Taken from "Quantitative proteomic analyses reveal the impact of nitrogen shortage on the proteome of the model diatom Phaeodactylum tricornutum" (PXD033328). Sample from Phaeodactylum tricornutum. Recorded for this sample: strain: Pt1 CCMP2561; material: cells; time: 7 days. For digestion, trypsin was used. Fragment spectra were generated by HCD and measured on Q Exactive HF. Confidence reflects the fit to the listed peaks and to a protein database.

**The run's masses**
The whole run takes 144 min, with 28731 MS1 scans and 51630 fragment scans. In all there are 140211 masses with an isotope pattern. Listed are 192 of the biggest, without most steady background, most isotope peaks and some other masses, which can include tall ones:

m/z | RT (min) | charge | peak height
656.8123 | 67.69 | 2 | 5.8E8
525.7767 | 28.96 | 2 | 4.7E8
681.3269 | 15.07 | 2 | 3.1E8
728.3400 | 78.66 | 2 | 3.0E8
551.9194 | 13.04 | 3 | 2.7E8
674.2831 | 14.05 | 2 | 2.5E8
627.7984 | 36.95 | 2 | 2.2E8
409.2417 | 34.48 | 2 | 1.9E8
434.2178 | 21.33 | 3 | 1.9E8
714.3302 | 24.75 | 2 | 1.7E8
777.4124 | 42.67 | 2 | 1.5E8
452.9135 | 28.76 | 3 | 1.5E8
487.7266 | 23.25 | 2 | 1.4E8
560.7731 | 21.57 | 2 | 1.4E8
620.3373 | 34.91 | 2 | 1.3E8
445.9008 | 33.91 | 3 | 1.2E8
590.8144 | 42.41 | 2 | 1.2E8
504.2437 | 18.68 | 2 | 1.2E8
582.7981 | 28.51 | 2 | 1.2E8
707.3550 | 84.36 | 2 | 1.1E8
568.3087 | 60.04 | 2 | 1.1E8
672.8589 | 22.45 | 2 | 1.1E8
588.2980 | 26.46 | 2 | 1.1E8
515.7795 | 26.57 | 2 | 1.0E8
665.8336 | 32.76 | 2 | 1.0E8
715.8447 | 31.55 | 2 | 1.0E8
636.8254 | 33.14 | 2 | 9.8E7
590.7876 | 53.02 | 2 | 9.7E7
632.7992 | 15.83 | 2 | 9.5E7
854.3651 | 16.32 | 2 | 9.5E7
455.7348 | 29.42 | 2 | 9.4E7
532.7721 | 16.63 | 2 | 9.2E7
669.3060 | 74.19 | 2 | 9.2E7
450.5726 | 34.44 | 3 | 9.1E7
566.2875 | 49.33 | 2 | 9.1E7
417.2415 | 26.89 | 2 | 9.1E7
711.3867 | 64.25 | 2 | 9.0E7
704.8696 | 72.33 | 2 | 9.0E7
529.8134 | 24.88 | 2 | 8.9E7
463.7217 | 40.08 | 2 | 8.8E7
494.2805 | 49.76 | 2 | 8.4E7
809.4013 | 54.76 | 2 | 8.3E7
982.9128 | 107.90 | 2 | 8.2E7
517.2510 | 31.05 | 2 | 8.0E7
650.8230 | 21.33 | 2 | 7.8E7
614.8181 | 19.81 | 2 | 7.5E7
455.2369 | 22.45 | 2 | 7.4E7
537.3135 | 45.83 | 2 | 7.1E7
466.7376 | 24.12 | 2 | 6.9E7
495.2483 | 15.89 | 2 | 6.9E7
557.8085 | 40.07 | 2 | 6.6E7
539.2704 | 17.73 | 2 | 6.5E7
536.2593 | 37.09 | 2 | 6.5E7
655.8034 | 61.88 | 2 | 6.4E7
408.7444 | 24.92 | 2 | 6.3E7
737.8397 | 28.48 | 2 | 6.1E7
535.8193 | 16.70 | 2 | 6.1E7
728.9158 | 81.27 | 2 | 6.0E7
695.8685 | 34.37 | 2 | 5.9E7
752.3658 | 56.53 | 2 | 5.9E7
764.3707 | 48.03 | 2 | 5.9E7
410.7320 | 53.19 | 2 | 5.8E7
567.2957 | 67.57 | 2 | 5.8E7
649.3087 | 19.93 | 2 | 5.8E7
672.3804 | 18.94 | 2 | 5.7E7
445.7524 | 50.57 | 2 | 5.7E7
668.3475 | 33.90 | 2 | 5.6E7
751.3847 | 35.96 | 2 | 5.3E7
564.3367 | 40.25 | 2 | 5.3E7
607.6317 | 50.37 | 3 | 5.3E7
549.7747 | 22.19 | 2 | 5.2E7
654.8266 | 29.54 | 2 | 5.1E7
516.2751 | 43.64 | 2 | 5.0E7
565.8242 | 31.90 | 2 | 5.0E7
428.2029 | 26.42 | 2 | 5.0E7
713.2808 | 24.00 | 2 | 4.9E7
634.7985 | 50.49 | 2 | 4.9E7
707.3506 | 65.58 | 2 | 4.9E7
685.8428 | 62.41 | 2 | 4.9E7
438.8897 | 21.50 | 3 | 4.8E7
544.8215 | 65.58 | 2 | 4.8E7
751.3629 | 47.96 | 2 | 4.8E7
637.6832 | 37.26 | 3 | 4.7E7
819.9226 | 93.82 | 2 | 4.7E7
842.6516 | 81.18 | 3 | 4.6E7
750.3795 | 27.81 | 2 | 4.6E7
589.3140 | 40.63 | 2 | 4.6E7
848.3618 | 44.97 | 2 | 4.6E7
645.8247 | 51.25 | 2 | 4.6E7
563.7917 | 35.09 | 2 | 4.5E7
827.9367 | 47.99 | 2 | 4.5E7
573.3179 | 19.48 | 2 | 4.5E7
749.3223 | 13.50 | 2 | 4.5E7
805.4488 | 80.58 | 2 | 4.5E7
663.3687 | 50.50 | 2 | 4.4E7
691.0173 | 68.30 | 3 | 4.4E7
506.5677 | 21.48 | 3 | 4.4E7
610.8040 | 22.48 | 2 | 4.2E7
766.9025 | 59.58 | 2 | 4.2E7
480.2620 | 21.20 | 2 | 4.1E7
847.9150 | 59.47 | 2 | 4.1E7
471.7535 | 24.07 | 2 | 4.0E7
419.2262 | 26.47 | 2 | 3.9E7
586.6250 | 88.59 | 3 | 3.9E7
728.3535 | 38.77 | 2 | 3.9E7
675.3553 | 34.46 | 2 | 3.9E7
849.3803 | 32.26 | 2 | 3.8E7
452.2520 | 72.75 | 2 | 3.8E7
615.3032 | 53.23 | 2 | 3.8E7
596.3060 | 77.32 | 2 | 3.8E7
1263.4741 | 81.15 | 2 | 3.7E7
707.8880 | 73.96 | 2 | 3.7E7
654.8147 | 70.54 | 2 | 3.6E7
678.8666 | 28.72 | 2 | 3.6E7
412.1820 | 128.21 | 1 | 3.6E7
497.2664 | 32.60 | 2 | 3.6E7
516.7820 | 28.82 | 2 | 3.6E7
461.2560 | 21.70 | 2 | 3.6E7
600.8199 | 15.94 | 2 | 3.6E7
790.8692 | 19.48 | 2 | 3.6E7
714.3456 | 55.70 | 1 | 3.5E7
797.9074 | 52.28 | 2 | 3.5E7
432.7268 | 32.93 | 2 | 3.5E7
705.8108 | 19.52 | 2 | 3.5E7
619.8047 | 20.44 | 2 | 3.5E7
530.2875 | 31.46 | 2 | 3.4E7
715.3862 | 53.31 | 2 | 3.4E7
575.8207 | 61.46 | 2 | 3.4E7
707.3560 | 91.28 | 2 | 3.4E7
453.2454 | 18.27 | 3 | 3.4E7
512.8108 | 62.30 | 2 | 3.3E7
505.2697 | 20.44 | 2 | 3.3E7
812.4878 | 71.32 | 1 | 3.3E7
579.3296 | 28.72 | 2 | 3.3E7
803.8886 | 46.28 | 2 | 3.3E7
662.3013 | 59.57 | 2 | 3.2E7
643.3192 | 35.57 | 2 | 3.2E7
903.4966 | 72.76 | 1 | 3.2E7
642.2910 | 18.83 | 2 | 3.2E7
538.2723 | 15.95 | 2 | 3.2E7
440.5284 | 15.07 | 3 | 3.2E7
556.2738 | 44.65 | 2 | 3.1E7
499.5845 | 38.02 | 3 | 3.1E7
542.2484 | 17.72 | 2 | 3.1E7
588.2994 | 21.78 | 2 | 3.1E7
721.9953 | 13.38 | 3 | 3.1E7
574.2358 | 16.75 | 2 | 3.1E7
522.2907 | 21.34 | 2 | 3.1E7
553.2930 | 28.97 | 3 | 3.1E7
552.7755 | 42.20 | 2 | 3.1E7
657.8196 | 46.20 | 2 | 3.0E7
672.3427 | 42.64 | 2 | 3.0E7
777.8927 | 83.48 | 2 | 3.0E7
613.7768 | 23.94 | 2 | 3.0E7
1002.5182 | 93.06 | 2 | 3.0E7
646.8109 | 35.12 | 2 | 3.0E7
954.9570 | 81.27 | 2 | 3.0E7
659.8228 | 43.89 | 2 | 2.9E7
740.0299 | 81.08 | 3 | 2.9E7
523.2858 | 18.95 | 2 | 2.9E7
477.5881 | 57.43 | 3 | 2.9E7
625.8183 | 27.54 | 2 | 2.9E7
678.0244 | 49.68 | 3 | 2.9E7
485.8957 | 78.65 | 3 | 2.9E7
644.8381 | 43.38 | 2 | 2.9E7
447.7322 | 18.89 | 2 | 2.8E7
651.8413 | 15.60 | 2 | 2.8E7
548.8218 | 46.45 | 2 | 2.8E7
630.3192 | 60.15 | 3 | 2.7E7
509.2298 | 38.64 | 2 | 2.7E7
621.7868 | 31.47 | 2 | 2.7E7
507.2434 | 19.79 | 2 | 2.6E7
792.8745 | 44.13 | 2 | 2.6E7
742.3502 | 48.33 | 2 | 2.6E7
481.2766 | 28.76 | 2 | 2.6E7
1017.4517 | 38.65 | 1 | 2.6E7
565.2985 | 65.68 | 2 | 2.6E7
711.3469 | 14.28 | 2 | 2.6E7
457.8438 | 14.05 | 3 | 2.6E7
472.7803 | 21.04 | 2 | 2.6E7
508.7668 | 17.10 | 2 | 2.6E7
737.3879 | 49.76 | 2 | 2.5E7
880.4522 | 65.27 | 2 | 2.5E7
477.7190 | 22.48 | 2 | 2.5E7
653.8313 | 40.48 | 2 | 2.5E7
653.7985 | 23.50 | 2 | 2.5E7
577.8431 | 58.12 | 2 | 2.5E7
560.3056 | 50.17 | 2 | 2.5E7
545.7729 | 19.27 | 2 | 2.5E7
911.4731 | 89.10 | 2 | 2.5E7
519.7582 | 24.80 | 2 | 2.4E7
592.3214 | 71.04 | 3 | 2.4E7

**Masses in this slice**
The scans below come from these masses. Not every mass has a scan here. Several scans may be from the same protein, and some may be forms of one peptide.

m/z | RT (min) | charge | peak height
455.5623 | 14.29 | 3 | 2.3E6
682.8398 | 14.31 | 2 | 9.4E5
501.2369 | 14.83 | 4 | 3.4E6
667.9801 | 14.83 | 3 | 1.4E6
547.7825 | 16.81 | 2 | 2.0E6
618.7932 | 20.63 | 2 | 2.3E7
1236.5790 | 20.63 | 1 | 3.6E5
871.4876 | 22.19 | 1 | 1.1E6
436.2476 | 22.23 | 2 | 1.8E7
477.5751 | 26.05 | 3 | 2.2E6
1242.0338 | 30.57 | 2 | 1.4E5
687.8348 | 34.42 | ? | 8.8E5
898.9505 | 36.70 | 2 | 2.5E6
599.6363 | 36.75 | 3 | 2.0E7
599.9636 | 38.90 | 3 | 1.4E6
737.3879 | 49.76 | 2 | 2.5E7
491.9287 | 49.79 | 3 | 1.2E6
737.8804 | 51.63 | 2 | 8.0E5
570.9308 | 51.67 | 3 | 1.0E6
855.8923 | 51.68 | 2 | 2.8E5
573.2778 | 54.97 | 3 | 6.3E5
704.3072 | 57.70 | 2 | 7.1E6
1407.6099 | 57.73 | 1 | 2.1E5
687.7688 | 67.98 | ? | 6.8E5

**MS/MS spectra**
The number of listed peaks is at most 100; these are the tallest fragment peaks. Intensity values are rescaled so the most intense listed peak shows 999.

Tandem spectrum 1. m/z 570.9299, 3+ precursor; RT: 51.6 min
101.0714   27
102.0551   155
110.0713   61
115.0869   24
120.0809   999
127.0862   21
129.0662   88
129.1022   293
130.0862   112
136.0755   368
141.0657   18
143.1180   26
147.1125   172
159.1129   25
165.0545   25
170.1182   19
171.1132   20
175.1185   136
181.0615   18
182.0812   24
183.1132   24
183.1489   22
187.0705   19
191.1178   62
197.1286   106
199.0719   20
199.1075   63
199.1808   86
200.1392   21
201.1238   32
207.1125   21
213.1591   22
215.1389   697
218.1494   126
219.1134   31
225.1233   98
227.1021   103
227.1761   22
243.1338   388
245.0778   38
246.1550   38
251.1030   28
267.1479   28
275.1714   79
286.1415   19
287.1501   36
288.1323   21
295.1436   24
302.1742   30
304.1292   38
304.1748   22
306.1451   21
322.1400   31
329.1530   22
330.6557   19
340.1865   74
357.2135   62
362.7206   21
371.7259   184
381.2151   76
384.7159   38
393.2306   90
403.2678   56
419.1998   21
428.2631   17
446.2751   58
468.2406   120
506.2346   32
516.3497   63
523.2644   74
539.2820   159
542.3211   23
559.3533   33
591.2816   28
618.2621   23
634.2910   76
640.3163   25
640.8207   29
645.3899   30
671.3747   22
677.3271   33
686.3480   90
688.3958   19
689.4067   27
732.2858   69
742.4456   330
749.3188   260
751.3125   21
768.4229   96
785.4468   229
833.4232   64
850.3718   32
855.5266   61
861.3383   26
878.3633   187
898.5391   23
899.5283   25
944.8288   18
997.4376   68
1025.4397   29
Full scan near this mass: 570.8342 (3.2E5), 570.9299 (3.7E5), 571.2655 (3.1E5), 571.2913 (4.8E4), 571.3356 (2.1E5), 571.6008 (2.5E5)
Likeliest peptide: FRDSQDEFFASYAK (prob. 99%)
Protein: Plant heme peroxidase family profile domain-containing protein (PHATRDRAFT_47395, B7G386)
Peaks accounted for:
101.0714 Q immonium
102.0551 E immonium
120.0809 F immonium
129.1022 y1-H2O+
130.0862 y1-NH3+
136.0755 Y immonium
147.1125 y1+
200.1392 y2-H2O+
201.1238 y2-NH3+
218.1494 y2+
287.1501 b2-NH3+
288.1323 int FAS-H2O
304.1292 int ASY-H2O
304.1748 b2+
306.1451 int FAS
322.1400 int ASY
381.2151 y3+
419.1998 b3+
468.2406 y4+
506.2346 b4+
539.2820 y5+
634.2910 b5+
686.3480 y6+
732.2858 b6-NH3+
749.3188 b6+
833.4232 y7+
850.3718 a7+
861.3383 b7-NH3+
878.3633 b7+
997.4376 a8+
1025.4397 b8+

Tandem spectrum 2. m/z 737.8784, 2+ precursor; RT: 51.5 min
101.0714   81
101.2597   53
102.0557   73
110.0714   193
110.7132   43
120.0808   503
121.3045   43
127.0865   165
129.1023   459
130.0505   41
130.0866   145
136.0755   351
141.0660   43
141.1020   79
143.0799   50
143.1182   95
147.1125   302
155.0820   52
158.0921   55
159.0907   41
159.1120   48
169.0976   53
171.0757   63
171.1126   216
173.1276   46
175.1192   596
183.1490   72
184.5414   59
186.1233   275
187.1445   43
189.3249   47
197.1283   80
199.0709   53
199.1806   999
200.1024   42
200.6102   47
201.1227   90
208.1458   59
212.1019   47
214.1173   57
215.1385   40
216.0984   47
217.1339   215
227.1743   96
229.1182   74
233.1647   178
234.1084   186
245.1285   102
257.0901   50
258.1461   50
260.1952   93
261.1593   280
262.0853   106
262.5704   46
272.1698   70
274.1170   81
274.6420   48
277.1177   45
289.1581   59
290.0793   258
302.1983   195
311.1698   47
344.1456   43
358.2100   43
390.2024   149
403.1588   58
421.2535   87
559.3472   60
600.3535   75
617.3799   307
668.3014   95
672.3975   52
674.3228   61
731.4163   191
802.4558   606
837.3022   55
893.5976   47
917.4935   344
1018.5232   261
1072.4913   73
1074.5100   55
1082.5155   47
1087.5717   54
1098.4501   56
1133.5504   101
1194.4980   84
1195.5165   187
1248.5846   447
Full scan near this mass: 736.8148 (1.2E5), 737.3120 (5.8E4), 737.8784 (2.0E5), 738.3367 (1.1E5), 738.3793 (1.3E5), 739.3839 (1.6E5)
Likeliest peptide: IIDDTN(+0.98)ANPVFVR (prob. 99%)
Protein: Plant heme peroxidase family profile domain-containing protein (PHATRDRAFT_47395, B7G386)
Peaks accounted for:
120.0808 F immonium
158.0921 y1-NH3+
175.1192 y1+
199.1806 a2+
227.1743 b2+
311.1698 int NPV
344.1456 int IDD
421.2535 y3+
600.3535 y5-NH3+
617.3799 y5+
731.4163 y6+
802.4558 y7+
917.4935 y8+
1018.5232 y9+
1133.5504 y10+
1248.5846 y11+

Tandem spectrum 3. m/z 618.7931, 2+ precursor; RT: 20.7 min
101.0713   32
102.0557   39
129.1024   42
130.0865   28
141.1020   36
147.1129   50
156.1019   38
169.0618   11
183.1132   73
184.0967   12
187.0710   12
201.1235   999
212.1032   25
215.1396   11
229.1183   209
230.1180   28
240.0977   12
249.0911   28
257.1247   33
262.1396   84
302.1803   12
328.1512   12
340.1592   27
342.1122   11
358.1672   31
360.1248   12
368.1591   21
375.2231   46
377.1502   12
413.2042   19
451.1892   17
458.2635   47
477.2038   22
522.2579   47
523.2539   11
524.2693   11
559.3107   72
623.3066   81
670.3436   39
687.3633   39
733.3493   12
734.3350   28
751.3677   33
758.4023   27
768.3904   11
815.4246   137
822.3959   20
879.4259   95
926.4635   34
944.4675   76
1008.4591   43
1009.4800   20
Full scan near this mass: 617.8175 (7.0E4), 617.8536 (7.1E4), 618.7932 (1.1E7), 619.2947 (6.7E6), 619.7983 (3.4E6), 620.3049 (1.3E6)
Likeliest peptide: DLEGAQTM(+15.99)IDK (prob. 99%)
Protein: Plant heme peroxidase family profile domain-containing protein (PHATRDRAFT_47395, B7G386)
Peaks accounted for:
101.0713 Q immonium
102.0557 E immonium
129.1024 y1-H2O+
130.0865 y1-NH3+
147.1129 y1+
169.0618 int EG-H2O
187.0710 int EG
201.1235 a2+
229.1183 b2+
249.0911 int TM(+15.99)
257.1247 int GAQ
262.1396 y2+
375.2231 y3+
377.1502 int QTM(+15.99)
458.2635 y4-CH4SO+
477.2038 int TM(+15.99)ID
522.2579 y4+
559.3107 y5-CH4SO+
623.3066 y5+
687.3633 y6-CH4SO+
733.3493 y6-H2O+
734.3350 y6-NH3+
751.3677 y6+
758.4023 y7-CH4SO+
815.4246 y8-CH4SO+
822.3959 y7+
879.4259 y8+
944.4675 y9-CH4SO+
1008.4591 y9+

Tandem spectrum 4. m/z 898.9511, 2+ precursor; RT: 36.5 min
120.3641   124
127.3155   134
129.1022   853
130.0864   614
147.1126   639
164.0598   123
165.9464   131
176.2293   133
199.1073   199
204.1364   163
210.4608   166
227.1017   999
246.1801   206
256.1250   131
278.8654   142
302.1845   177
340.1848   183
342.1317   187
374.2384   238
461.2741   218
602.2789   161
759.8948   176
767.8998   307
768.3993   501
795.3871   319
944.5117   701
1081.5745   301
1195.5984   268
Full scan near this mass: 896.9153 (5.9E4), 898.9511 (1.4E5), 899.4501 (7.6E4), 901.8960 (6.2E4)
Likeliest peptide: FDPEINHGANAGLSGAVK (prob. 90%)
Protein: Plant heme peroxidase family profile domain-containing protein (PHATRDRAFT_47395, B7G386)
Peaks accounted for:
129.1022 y1-H2O+
130.0864 y1-NH3+
147.1126 y1+
199.1073 int PE-CO
227.1017 int PE
246.1801 y2+
340.1848 int PEI
374.2384 y4+
461.2741 y5+
602.2789 b5+
767.8998 y16++
768.3993 y16++ 13C
944.5117 y11+
1081.5745 y12+

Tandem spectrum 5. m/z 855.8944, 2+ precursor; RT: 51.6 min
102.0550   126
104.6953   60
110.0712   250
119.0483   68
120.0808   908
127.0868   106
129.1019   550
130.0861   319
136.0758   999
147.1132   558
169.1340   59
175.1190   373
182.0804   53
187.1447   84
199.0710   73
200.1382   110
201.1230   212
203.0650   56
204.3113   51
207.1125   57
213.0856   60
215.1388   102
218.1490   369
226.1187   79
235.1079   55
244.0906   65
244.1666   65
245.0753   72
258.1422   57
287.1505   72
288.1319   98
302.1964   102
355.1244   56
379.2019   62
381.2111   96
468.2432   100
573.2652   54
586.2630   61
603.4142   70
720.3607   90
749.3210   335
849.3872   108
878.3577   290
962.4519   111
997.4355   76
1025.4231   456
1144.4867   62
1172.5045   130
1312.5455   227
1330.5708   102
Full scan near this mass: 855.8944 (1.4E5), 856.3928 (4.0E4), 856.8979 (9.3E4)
The same neutral mass as scan 1, at another charge and at about the same time. Shared peaks include that scan's b6+, b7+, b8+, y1+, y2+, y3+ and y4+.
Likeliest peptide: FRDSQDEFFASYAK (prob. 99%)
Protein: Plant heme peroxidase family profile domain-containing protein (PHATRDRAFT_47395, B7G386)
Peaks accounted for:
102.0550 E immonium
120.0808 F immonium
129.1019 y1-H2O+
130.0861 y1-NH3+
136.0758 Y immonium
147.1132 y1+
200.1382 y2-H2O+
201.1230 y2-NH3+
203.0650 int DS
207.1125 int YA-CO
218.1490 y2+
235.1079 int YA
244.0906 int QD
245.0753 int DE
287.1505 b2-NH3+
381.2111 y3+
468.2432 y4+
749.3210 b6+
878.3577 b7+
962.4519 y8+
997.4355 a8+
1025.4231 b8+
1172.5045 b9+
1312.5455 b11-H2O+
1330.5708 b11+

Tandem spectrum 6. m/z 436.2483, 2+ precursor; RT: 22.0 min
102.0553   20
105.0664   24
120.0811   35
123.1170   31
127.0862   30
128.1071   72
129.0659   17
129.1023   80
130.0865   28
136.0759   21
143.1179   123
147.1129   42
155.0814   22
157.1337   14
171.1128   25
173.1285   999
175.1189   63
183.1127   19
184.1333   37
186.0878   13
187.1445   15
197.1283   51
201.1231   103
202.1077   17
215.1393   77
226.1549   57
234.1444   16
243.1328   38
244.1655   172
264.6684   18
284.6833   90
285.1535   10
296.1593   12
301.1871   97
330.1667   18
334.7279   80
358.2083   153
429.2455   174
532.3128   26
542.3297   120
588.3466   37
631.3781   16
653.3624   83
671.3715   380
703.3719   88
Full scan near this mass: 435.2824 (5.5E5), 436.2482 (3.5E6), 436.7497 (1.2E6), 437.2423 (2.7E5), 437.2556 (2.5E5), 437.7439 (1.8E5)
Likeliest peptide: SIELAGGPK (prob. 99%)
Protein: Plant heme peroxidase family profile domain-containing protein (PHATRDRAFT_47395, B7G386)
Peaks accounted for:
102.0553 E immonium
127.0862 int GP-CO
129.0659 int AG
129.1023 y1-H2O+
130.0865 y1-NH3+
147.1129 y1+
155.0814 int GP
173.1285 a2+
183.1127 b2-H2O+
186.0878 int AGG
201.1231 b2+
215.1393 int IE-CO
226.1549 y2-H2O+
243.1328 int IE
244.1655 y2+
301.1871 y3+
330.1667 b3+
358.2083 y4+
429.2455 y5+
542.3297 y6+
653.3624 y7-H2O+
671.3715 y7+

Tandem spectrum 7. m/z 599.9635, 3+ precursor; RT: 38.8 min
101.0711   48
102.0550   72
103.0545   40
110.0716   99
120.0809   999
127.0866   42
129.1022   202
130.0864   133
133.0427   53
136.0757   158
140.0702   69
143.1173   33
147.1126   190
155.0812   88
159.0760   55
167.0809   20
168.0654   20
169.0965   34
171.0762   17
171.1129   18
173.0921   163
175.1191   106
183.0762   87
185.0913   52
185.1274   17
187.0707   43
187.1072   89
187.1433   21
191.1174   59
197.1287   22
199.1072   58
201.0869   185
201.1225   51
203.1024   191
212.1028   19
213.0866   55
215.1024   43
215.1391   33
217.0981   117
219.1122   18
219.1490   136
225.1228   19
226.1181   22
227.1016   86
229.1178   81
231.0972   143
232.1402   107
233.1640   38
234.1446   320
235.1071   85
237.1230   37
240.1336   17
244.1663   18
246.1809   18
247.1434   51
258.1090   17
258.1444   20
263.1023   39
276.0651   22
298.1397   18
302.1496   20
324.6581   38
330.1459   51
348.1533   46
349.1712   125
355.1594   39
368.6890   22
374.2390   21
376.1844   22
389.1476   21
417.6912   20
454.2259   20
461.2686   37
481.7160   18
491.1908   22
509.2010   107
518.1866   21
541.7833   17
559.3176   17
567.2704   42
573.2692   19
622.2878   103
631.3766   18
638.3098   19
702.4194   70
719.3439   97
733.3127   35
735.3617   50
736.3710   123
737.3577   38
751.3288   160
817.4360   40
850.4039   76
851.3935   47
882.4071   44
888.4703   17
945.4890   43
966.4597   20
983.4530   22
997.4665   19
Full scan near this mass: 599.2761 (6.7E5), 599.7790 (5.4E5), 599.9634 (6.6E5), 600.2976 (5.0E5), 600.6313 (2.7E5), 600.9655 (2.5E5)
Compared with scan 4, the neutral mass is about 0.98 Da heavier. Shared peaks include scan 4's y1+, y2+, y4+ and y5+. Shifted by that mass: scan 4's y11+ to 945.4890.
Likeliest peptide: FDPEINHGAN(+0.98)AGLSGAVK (prob. 99%)
Protein: Plant heme peroxidase family profile domain-containing protein (PHATRDRAFT_47395, B7G386)
Peaks accounted for:
102.0550 E immonium
110.0716 H immonium
120.0809 F immonium
129.1022 y1-H2O+
130.0864 y1-NH3+
147.1126 y1+
235.1071 a2+
240.1336 int GLS-H2O
246.1809 y2+
258.1090 int AN(+0.98)A
258.1444 int GLS
263.1023 b2+
374.2390 y4+
454.2259 int PEIN
461.2686 y5+
541.7833 y12++
631.3766 y7+
702.4194 y8+
817.4360 y9+
888.4703 y10+
945.4890 y11+

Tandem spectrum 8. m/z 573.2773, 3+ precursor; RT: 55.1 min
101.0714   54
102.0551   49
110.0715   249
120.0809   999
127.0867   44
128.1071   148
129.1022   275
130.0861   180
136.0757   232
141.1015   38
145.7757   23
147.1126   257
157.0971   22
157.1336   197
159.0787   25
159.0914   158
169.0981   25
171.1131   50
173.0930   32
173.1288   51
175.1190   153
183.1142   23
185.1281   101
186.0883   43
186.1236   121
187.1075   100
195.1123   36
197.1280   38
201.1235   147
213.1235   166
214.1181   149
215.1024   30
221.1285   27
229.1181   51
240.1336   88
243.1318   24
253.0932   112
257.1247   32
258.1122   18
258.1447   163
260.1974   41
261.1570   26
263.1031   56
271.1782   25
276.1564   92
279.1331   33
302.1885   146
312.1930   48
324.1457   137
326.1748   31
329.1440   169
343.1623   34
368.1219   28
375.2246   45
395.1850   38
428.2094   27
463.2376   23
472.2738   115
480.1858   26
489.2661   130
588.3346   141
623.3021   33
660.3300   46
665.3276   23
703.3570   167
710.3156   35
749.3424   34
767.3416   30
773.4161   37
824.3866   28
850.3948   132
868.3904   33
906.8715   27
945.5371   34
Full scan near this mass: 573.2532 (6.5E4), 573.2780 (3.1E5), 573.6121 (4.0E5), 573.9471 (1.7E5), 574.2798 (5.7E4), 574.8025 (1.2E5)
Likeliest peptide: LAWHDSGTFDVNVEK (prob. 99%)
Protein: Plant heme peroxidase family profile domain-containing protein (PHATRDRAFT_47395, B7G386)
Peaks accounted for:
102.0551 E immonium
110.0715 H immonium
120.0809 F immonium
129.1022 y1-H2O+
130.0861 y1-NH3+
147.1126 y1+
157.1336 a2+
159.0914 W immonium
185.1281 b2+
186.1236 int VN-CO
187.1075 int DV-CO
201.1235 int VE-CO
214.1181 int VN
215.1024 int DV
229.1181 int VE
253.0932 int HD
258.1447 y2-H2O+
263.1031 int FD
276.1564 y2+
324.1457 int WH
329.1440 int DVN
343.1623 int NVE
375.2246 y3+
395.1850 int AWH
489.2661 y4+
588.3346 y5+
623.3021 b5+
703.3570 y6+
710.3156 b6+
749.3424 b7-H2O+
767.3416 b7+
850.3948 b8-H2O+
868.3904 b8+

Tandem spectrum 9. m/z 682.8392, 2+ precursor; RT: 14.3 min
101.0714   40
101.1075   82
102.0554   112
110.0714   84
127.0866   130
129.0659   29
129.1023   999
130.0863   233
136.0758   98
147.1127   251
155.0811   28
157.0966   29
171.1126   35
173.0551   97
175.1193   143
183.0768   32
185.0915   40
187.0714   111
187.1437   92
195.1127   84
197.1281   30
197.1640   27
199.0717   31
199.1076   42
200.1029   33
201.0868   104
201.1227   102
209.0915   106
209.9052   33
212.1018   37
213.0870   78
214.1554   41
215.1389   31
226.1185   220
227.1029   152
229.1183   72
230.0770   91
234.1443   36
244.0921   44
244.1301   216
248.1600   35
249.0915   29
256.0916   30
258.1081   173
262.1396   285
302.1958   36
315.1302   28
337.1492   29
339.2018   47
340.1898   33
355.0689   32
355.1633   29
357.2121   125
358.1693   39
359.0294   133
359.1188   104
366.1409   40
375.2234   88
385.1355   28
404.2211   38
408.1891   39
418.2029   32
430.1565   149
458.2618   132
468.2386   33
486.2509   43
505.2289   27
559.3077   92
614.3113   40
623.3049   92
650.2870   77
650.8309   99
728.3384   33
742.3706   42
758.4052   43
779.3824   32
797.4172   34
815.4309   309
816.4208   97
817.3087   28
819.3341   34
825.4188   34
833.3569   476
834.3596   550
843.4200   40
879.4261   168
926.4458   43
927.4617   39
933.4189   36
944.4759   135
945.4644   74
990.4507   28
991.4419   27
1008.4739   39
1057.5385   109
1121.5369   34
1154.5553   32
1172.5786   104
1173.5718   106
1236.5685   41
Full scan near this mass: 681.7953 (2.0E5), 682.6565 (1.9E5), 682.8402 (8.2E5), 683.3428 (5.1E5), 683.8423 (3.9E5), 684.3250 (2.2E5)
Compared with scan 3, this peptide measures about 128.09 Da heavier. Shared peaks include that scan's y1+, y2+, y3+, y5+, y8+ and y9+. Moved by the same mass: scan 3's b2+ to 357.2121 (b3+ here).
Likeliest peptide: KDLEGAQTM(+15.99)IDK (prob. 99%)
Protein: Plant heme peroxidase family profile domain-containing protein (PHATRDRAFT_47395, B7G386)
Peaks accounted for:
101.0714 Q immonium
101.1075 a1+
102.0554 E immonium
129.1023 y1-H2O+
130.0863 y1-NH3+
147.1127 y1+
226.1185 b2-H2O+
227.1029 b2-NH3+
244.1301 b2+
258.1081 int EGA
262.1396 y2+
339.2018 b3-H2O+
340.1898 b3-NH3+
357.2121 b3+
358.1693 int GAQT
375.2234 y3+
458.2618 a4+
468.2386 b4-H2O+
486.2509 b4+
505.2289 y4-NH3+
559.3077 y5-CH4SO+
614.3113 b6+
623.3049 y5+
742.3706 b7+
758.4052 y7-CH4SO+
825.4188 b8-H2O+
843.4200 b8+
879.4261 y8+
990.4507 b9+
991.4419 y9-NH3+
1008.4739 y9+
1121.5369 y10+
1172.5786 y11-CH4SO+
1173.5718 y11-CH4SO+ 13C
1236.5685 y11+

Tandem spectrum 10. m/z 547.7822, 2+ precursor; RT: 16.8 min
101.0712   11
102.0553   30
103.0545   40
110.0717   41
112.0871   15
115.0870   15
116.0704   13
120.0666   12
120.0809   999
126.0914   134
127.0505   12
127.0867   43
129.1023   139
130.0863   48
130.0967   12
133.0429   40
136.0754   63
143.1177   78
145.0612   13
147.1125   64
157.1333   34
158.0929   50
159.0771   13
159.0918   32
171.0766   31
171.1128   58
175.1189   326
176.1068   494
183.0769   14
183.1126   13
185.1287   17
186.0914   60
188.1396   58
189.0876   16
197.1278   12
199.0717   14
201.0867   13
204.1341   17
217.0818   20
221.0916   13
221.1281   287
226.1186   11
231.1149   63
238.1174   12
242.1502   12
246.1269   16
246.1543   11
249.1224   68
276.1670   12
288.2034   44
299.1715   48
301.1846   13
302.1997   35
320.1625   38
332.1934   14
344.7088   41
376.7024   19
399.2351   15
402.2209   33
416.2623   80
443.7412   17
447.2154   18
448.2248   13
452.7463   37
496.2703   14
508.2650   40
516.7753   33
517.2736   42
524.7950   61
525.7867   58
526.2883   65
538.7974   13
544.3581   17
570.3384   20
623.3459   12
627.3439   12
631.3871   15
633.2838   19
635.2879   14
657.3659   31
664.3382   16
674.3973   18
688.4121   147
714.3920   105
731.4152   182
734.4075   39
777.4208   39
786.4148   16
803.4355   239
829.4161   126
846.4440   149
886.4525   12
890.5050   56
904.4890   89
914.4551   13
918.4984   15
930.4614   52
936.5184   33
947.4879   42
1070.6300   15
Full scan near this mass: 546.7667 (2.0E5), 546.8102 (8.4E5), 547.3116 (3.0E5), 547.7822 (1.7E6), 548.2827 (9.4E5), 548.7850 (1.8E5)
Likeliest peptide: unidentified

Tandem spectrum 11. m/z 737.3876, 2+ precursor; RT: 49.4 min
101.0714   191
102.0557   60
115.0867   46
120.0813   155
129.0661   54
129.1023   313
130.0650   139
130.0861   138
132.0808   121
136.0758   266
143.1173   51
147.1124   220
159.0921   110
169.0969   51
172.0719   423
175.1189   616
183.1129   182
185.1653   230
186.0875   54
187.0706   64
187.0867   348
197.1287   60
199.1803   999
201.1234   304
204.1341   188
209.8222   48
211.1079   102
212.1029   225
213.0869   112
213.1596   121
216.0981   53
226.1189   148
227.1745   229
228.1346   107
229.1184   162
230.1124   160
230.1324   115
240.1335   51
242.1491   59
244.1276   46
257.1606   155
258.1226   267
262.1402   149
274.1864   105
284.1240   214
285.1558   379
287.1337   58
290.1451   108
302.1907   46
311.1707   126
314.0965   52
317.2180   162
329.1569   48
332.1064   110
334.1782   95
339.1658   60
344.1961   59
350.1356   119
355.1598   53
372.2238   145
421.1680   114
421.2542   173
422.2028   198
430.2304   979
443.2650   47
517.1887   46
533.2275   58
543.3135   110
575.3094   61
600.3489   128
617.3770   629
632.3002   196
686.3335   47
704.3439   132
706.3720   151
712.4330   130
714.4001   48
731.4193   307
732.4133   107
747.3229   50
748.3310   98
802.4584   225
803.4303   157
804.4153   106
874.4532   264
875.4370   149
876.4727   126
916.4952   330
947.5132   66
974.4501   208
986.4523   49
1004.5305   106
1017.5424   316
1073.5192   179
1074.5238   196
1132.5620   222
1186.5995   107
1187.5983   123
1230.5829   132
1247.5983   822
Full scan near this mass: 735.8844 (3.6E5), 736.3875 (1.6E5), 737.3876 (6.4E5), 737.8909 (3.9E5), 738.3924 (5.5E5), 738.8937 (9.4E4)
Relative to scan 2, this peptide measures about 0.98 Da lighter. Shared peaks include scan 2's b2+, y1+, y3+, y5+, y6+ and y7+. Shifted by that mass: scan 2's y8+ to 916.4952, y9+ to 1017.5424, y10+ to 1132.5620, y11+ to 1247.5983.
Likeliest peptide: IIDDTNANPVFVR (prob. 99%)
Protein: Plant heme peroxidase family profile domain-containing protein (PHATRDRAFT_47395, B7G386)
Peaks accounted for:
120.0813 F immonium
175.1189 y1+
199.1803 a2+
227.1745 b2+
257.1606 y2-NH3+
274.1864 y2+
287.1337 int TNA
311.1707 int NPV
314.0965 int DDT-H2O
332.1064 int DDT
344.1961 int PVF
421.2542 y3+
443.2650 int PVFV
600.3489 y5-NH3+
617.3770 y5+
731.4193 y6+
802.4584 y7+
916.4952 y8+
1017.5424 y9+
1132.5620 y10+
1230.5829 y11-NH3+
1247.5983 y11+
Likely co-fragmented peptide: GNILVVQDVGGEDR [z=2] - b2+ 172.0719, b3+ 285.1558, y2+ 290.1451, y5+ 533.2275, y6+ 632.3002, y7+ 747.3229, y9+ 974.4501, y10+ 1073.5192, y11+ 1186.5995

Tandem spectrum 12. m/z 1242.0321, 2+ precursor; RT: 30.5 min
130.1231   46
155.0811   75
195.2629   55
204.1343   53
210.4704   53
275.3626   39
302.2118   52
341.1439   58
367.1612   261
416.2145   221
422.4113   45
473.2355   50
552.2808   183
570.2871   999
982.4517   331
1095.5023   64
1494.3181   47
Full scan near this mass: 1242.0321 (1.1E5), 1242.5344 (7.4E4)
Likeliest peptide: VDASGPENC(+57.02)SAEGNLPDAEPGPDGK (prob. 60%); or anything else (prob. 40%)
Protein: Plant heme peroxidase family profile domain-containing protein (PHATRDRAFT_47395, B7G386), if the peptide is right
Peaks accounted for:
155.0811 int GP
204.1343 y2+
341.1439 int PEN
367.1612 int PGPD
416.2145 y4+
473.2355 y5+
552.2808 y6-H2O+
570.2871 y6+
982.4517 y10+

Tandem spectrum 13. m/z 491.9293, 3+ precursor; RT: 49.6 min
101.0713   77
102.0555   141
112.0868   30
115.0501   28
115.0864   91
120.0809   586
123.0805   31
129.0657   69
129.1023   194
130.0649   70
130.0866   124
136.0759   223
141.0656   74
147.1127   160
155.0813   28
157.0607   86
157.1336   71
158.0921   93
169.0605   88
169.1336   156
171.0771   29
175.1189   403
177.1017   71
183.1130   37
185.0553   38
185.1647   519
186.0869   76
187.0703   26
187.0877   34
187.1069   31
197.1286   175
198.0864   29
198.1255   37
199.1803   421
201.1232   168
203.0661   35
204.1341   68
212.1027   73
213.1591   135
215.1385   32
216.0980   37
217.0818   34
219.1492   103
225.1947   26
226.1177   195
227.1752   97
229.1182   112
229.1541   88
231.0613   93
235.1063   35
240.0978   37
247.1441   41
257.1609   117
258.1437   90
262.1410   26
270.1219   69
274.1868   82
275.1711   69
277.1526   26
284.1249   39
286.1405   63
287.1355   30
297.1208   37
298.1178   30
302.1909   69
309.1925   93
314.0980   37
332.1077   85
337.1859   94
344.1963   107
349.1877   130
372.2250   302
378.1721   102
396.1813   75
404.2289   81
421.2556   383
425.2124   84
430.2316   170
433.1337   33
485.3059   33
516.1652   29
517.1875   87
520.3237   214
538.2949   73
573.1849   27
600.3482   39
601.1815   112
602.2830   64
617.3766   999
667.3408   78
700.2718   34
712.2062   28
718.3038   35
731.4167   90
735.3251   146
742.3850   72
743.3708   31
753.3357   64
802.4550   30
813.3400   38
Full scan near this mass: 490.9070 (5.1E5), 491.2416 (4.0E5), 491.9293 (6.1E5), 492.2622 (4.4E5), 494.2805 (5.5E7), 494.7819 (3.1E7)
The same neutral mass as scan 11, at another charge and at about the same time. The peaks in common include that scan's b2+, y1+, y2+, y3+, y5+, y6+ and y7+.
Likeliest peptide: IIDDTNANPVFVR (prob. 99%)
Protein: Plant heme peroxidase family profile domain-containing protein (PHATRDRAFT_47395, B7G386)
Peaks accounted for:
112.0868 R-NH3 immonium
120.0809 F immonium
158.0921 y1-NH3+
175.1189 y1+
199.1803 a2+
227.1752 b2+
257.1609 y2-NH3+
274.1868 y2+
287.1355 int TNA
309.1925 y5++
314.0980 int DDT-H2O
332.1077 int DDT
344.1963 int PVF
404.2289 y3-NH3+
421.2556 y3+
520.3237 y4+
600.3482 y5-NH3+
617.3766 y5+
731.4167 y6+
802.4550 y7+

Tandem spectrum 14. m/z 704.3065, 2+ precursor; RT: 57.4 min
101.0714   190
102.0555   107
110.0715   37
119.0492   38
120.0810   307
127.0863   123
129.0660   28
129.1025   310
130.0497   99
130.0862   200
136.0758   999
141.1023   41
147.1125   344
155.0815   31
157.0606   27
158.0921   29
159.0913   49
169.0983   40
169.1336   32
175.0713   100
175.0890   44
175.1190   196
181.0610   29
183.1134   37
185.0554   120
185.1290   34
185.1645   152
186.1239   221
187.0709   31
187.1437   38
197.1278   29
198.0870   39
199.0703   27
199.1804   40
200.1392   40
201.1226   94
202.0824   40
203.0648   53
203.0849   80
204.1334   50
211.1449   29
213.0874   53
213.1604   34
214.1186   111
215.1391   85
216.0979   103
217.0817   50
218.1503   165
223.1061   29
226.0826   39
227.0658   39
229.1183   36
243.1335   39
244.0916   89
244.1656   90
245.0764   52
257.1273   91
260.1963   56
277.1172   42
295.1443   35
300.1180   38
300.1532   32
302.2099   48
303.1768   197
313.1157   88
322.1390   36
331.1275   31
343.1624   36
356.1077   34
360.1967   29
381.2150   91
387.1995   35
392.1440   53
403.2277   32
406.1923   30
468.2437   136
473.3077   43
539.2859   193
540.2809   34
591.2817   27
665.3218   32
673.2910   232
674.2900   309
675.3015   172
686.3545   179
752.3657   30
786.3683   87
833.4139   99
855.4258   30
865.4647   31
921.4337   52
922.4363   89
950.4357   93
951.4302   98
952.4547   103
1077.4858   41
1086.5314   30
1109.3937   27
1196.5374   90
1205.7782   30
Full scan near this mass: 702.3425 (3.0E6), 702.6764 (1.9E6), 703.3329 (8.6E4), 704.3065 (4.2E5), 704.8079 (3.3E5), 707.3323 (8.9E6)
Against scan 1, this peptide measures about 303.17 Da lighter. Recurring here: scan 1's y1+, y2+, y3+, y4+, y5+, y6+ and y7+. Shifted by that mass: scan 1's b4+ to 203.0648 (b2+ here), b5+ to 331.1275 (b3+ here).
Likeliest peptide: DSQDEFFASYAK (prob. 99%)
Protein: Plant heme peroxidase family profile domain-containing protein (PHATRDRAFT_47395, B7G386)
Peaks accounted for:
101.0714 Q immonium
102.0555 E immonium
120.0810 F immonium
129.1025 y1-H2O+
130.0862 y1-NH3+
136.0758 Y immonium
147.1125 y1+
175.0713 a2+
185.0554 b2-H2O+
200.1392 y2-H2O+
201.1226 y2-NH3+
203.0648 b2+
218.1503 y2+
313.1157 b3-H2O+
322.1390 int ASY
331.1275 b3+
381.2150 y3+
392.1440 int DEF
468.2437 y4+
539.2859 y5+
686.3545 y6+
833.4139 y7+
1077.4858 y9+

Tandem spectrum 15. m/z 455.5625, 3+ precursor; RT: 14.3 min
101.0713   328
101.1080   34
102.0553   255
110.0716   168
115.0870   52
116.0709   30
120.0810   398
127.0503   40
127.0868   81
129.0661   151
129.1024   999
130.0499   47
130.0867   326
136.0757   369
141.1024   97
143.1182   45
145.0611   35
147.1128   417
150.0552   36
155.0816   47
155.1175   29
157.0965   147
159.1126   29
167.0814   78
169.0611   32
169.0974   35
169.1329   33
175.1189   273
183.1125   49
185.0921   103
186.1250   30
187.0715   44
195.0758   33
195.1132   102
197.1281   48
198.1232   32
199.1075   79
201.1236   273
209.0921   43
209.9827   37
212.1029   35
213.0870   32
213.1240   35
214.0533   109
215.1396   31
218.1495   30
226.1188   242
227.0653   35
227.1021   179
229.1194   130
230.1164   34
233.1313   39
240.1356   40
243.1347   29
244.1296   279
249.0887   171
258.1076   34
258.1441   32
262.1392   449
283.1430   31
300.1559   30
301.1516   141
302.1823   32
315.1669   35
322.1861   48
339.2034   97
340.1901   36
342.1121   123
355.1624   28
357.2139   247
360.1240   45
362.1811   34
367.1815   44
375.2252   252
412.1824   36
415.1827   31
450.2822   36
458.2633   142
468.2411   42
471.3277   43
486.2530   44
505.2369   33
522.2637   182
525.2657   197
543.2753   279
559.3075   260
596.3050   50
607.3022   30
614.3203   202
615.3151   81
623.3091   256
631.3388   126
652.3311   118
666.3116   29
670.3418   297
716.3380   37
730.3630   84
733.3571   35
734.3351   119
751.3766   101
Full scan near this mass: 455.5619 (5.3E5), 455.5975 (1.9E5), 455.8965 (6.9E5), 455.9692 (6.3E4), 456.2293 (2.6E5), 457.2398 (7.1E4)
Same neutral mass as scan 9, in a different charge state and at about the same time. The peaks in common include scan 9's b2+, b3+, b4+, b6+, y1+, y2+, y3+ and y5+.
Likeliest peptide: KDLEGAQTM(+15.99)IDK (prob. 99%)
Protein: Plant heme peroxidase family profile domain-containing protein (PHATRDRAFT_47395, B7G386)
Peaks accounted for:
101.0713 Q immonium
101.1080 a1+
102.0553 E immonium
129.1024 y1-H2O+
130.0867 y1-NH3+
147.1128 y1+
226.1188 b2-H2O+
227.1021 b2-NH3+
244.1296 b2+
258.1076 int EGA
262.1392 y2+
283.1430 int AQT-H2O
300.1559 int LEG
301.1516 int AQT
339.2034 b3-H2O+
340.1901 b3-NH3+
357.2139 b3+
367.1815 y6-H2O++
375.2252 y3+
415.1827 int DLEG
458.2633 a4+
468.2411 b4-H2O+
486.2530 b4+
505.2369 y4-NH3+
522.2637 y4+
525.2657 b5-H2O+
543.2753 b5+
559.3075 y5-CH4SO+
596.3050 b6-H2O+
614.3203 b6+
623.3091 y5+
733.3571 y6-H2O+
734.3351 y6-NH3+
751.3766 y6+

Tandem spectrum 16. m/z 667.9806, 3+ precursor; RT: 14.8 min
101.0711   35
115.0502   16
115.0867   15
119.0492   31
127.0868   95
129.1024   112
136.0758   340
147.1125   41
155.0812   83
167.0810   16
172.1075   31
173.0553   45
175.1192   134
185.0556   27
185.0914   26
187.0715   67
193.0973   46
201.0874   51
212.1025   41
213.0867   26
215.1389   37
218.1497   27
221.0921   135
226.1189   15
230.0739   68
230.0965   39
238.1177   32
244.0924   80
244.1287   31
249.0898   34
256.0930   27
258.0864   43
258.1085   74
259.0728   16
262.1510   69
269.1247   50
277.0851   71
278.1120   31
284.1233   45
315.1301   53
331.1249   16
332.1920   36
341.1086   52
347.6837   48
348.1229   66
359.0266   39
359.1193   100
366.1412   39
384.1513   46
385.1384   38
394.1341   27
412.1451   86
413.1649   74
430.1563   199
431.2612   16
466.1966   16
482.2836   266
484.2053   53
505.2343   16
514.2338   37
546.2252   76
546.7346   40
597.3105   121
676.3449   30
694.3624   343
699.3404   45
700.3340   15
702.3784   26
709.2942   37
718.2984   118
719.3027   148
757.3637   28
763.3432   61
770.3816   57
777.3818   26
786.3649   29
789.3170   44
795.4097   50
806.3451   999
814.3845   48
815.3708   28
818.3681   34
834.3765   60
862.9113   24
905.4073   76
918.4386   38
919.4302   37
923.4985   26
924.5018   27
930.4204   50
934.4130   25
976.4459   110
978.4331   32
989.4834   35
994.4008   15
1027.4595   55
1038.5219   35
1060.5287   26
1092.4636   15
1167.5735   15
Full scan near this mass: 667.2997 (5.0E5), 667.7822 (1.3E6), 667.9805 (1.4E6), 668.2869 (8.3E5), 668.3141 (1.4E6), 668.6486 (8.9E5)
Likeliest peptide: YGGPGGSASTEDKTPN(+0.98)GHLR (prob. 99%)
Protein: Plant heme peroxidase family profile domain-containing protein (PHATRDRAFT_47395, B7G386)
Peaks accounted for:
136.0758 Y immonium
175.1192 y1+
193.0973 a2+
212.1025 int GGP
221.0921 b2+
269.1247 int GGPG
278.1120 b3+
347.6837 y6++
482.2836 y4+
597.3105 y5+
694.3624 y6+
757.3637 y14++
795.4097 y7+
814.3845 y16++
862.9113 y17++
905.4073 b19-H2O++
923.4985 y8+
924.5018 y8+ 13C
1038.5219 y9+
1167.5735 y10+

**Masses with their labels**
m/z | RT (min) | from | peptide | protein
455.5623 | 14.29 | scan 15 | KDLEGAQTM(+15.99)IDK | Plant heme peroxidase family profile domain-containing protein (B7G386)
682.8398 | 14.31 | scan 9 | KDLEGAQTM(+15.99)IDK | Plant heme peroxidase family profile domain-containing protein (B7G386)
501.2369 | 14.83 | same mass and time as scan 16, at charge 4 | YGGPGGSASTEDKTPN(+0.98)GHLR | Plant heme peroxidase family profile domain-containing protein (B7G386)
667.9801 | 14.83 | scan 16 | YGGPGGSASTEDKTPN(+0.98)GHLR | Plant heme peroxidase family profile domain-containing protein (B7G386)
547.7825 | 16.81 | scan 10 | unknown | -
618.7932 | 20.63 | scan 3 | DLEGAQTM(+15.99)IDK | Plant heme peroxidase family profile domain-containing protein (B7G386)
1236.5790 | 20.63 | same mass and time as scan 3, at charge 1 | DLEGAQTM(+15.99)IDK | Plant heme peroxidase family profile domain-containing protein (B7G386)
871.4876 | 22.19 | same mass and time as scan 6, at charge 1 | SIELAGGPK | Plant heme peroxidase family profile domain-containing protein (B7G386)
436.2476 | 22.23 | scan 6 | SIELAGGPK | Plant heme peroxidase family profile domain-containing protein (B7G386)
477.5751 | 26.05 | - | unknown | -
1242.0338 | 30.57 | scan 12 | VDASGPENC(+57.02)SAEGNLPDAEPGPDGK (uncertain) | Plant heme peroxidase family profile domain-containing protein (B7G386), if the peptide is right
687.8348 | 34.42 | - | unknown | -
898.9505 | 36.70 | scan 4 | FDPEINHGANAGLSGAVK | Plant heme peroxidase family profile domain-containing protein (B7G386)
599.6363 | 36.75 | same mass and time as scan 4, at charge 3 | FDPEINHGANAGLSGAVK | Plant heme peroxidase family profile domain-containing protein (B7G386)
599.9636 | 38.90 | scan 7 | FDPEINHGAN(+0.98)AGLSGAVK | Plant heme peroxidase family profile domain-containing protein (B7G386)
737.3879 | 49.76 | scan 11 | IIDDTNANPVFVR | Plant heme peroxidase family profile domain-containing protein (B7G386)
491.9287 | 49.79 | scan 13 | IIDDTNANPVFVR | Plant heme peroxidase family profile domain-containing protein (B7G386)
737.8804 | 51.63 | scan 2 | IIDDTN(+0.98)ANPVFVR | Plant heme peroxidase family profile domain-containing protein (B7G386)
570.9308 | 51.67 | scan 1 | FRDSQDEFFASYAK | Plant heme peroxidase family profile domain-containing protein (B7G386)
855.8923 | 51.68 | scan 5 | FRDSQDEFFASYAK | Plant heme peroxidase family profile domain-containing protein (B7G386)
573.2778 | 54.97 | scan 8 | LAWHDSGTFDVNVEK | Plant heme peroxidase family profile domain-containing protein (B7G386)
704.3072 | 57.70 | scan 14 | DSQDEFFASYAK | Plant heme peroxidase family profile domain-containing protein (B7G386)
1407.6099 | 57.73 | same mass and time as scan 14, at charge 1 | DSQDEFFASYAK | Plant heme peroxidase family profile domain-containing protein (B7G386)
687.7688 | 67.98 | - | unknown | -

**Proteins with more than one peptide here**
- Scans 1, 2, 3, 4, 5, 6, 7, 8, 9, 11, 13, 14, 15 and 16: 9 peptides of Plant heme peroxidase family profile domain-containing protein (PHATRDRAFT_47395, B7G386). These scans cover residues 39-78, 92-109, 134-142, 175-194 and 302-315 of its 331 residues. Scan 12 may belong here too.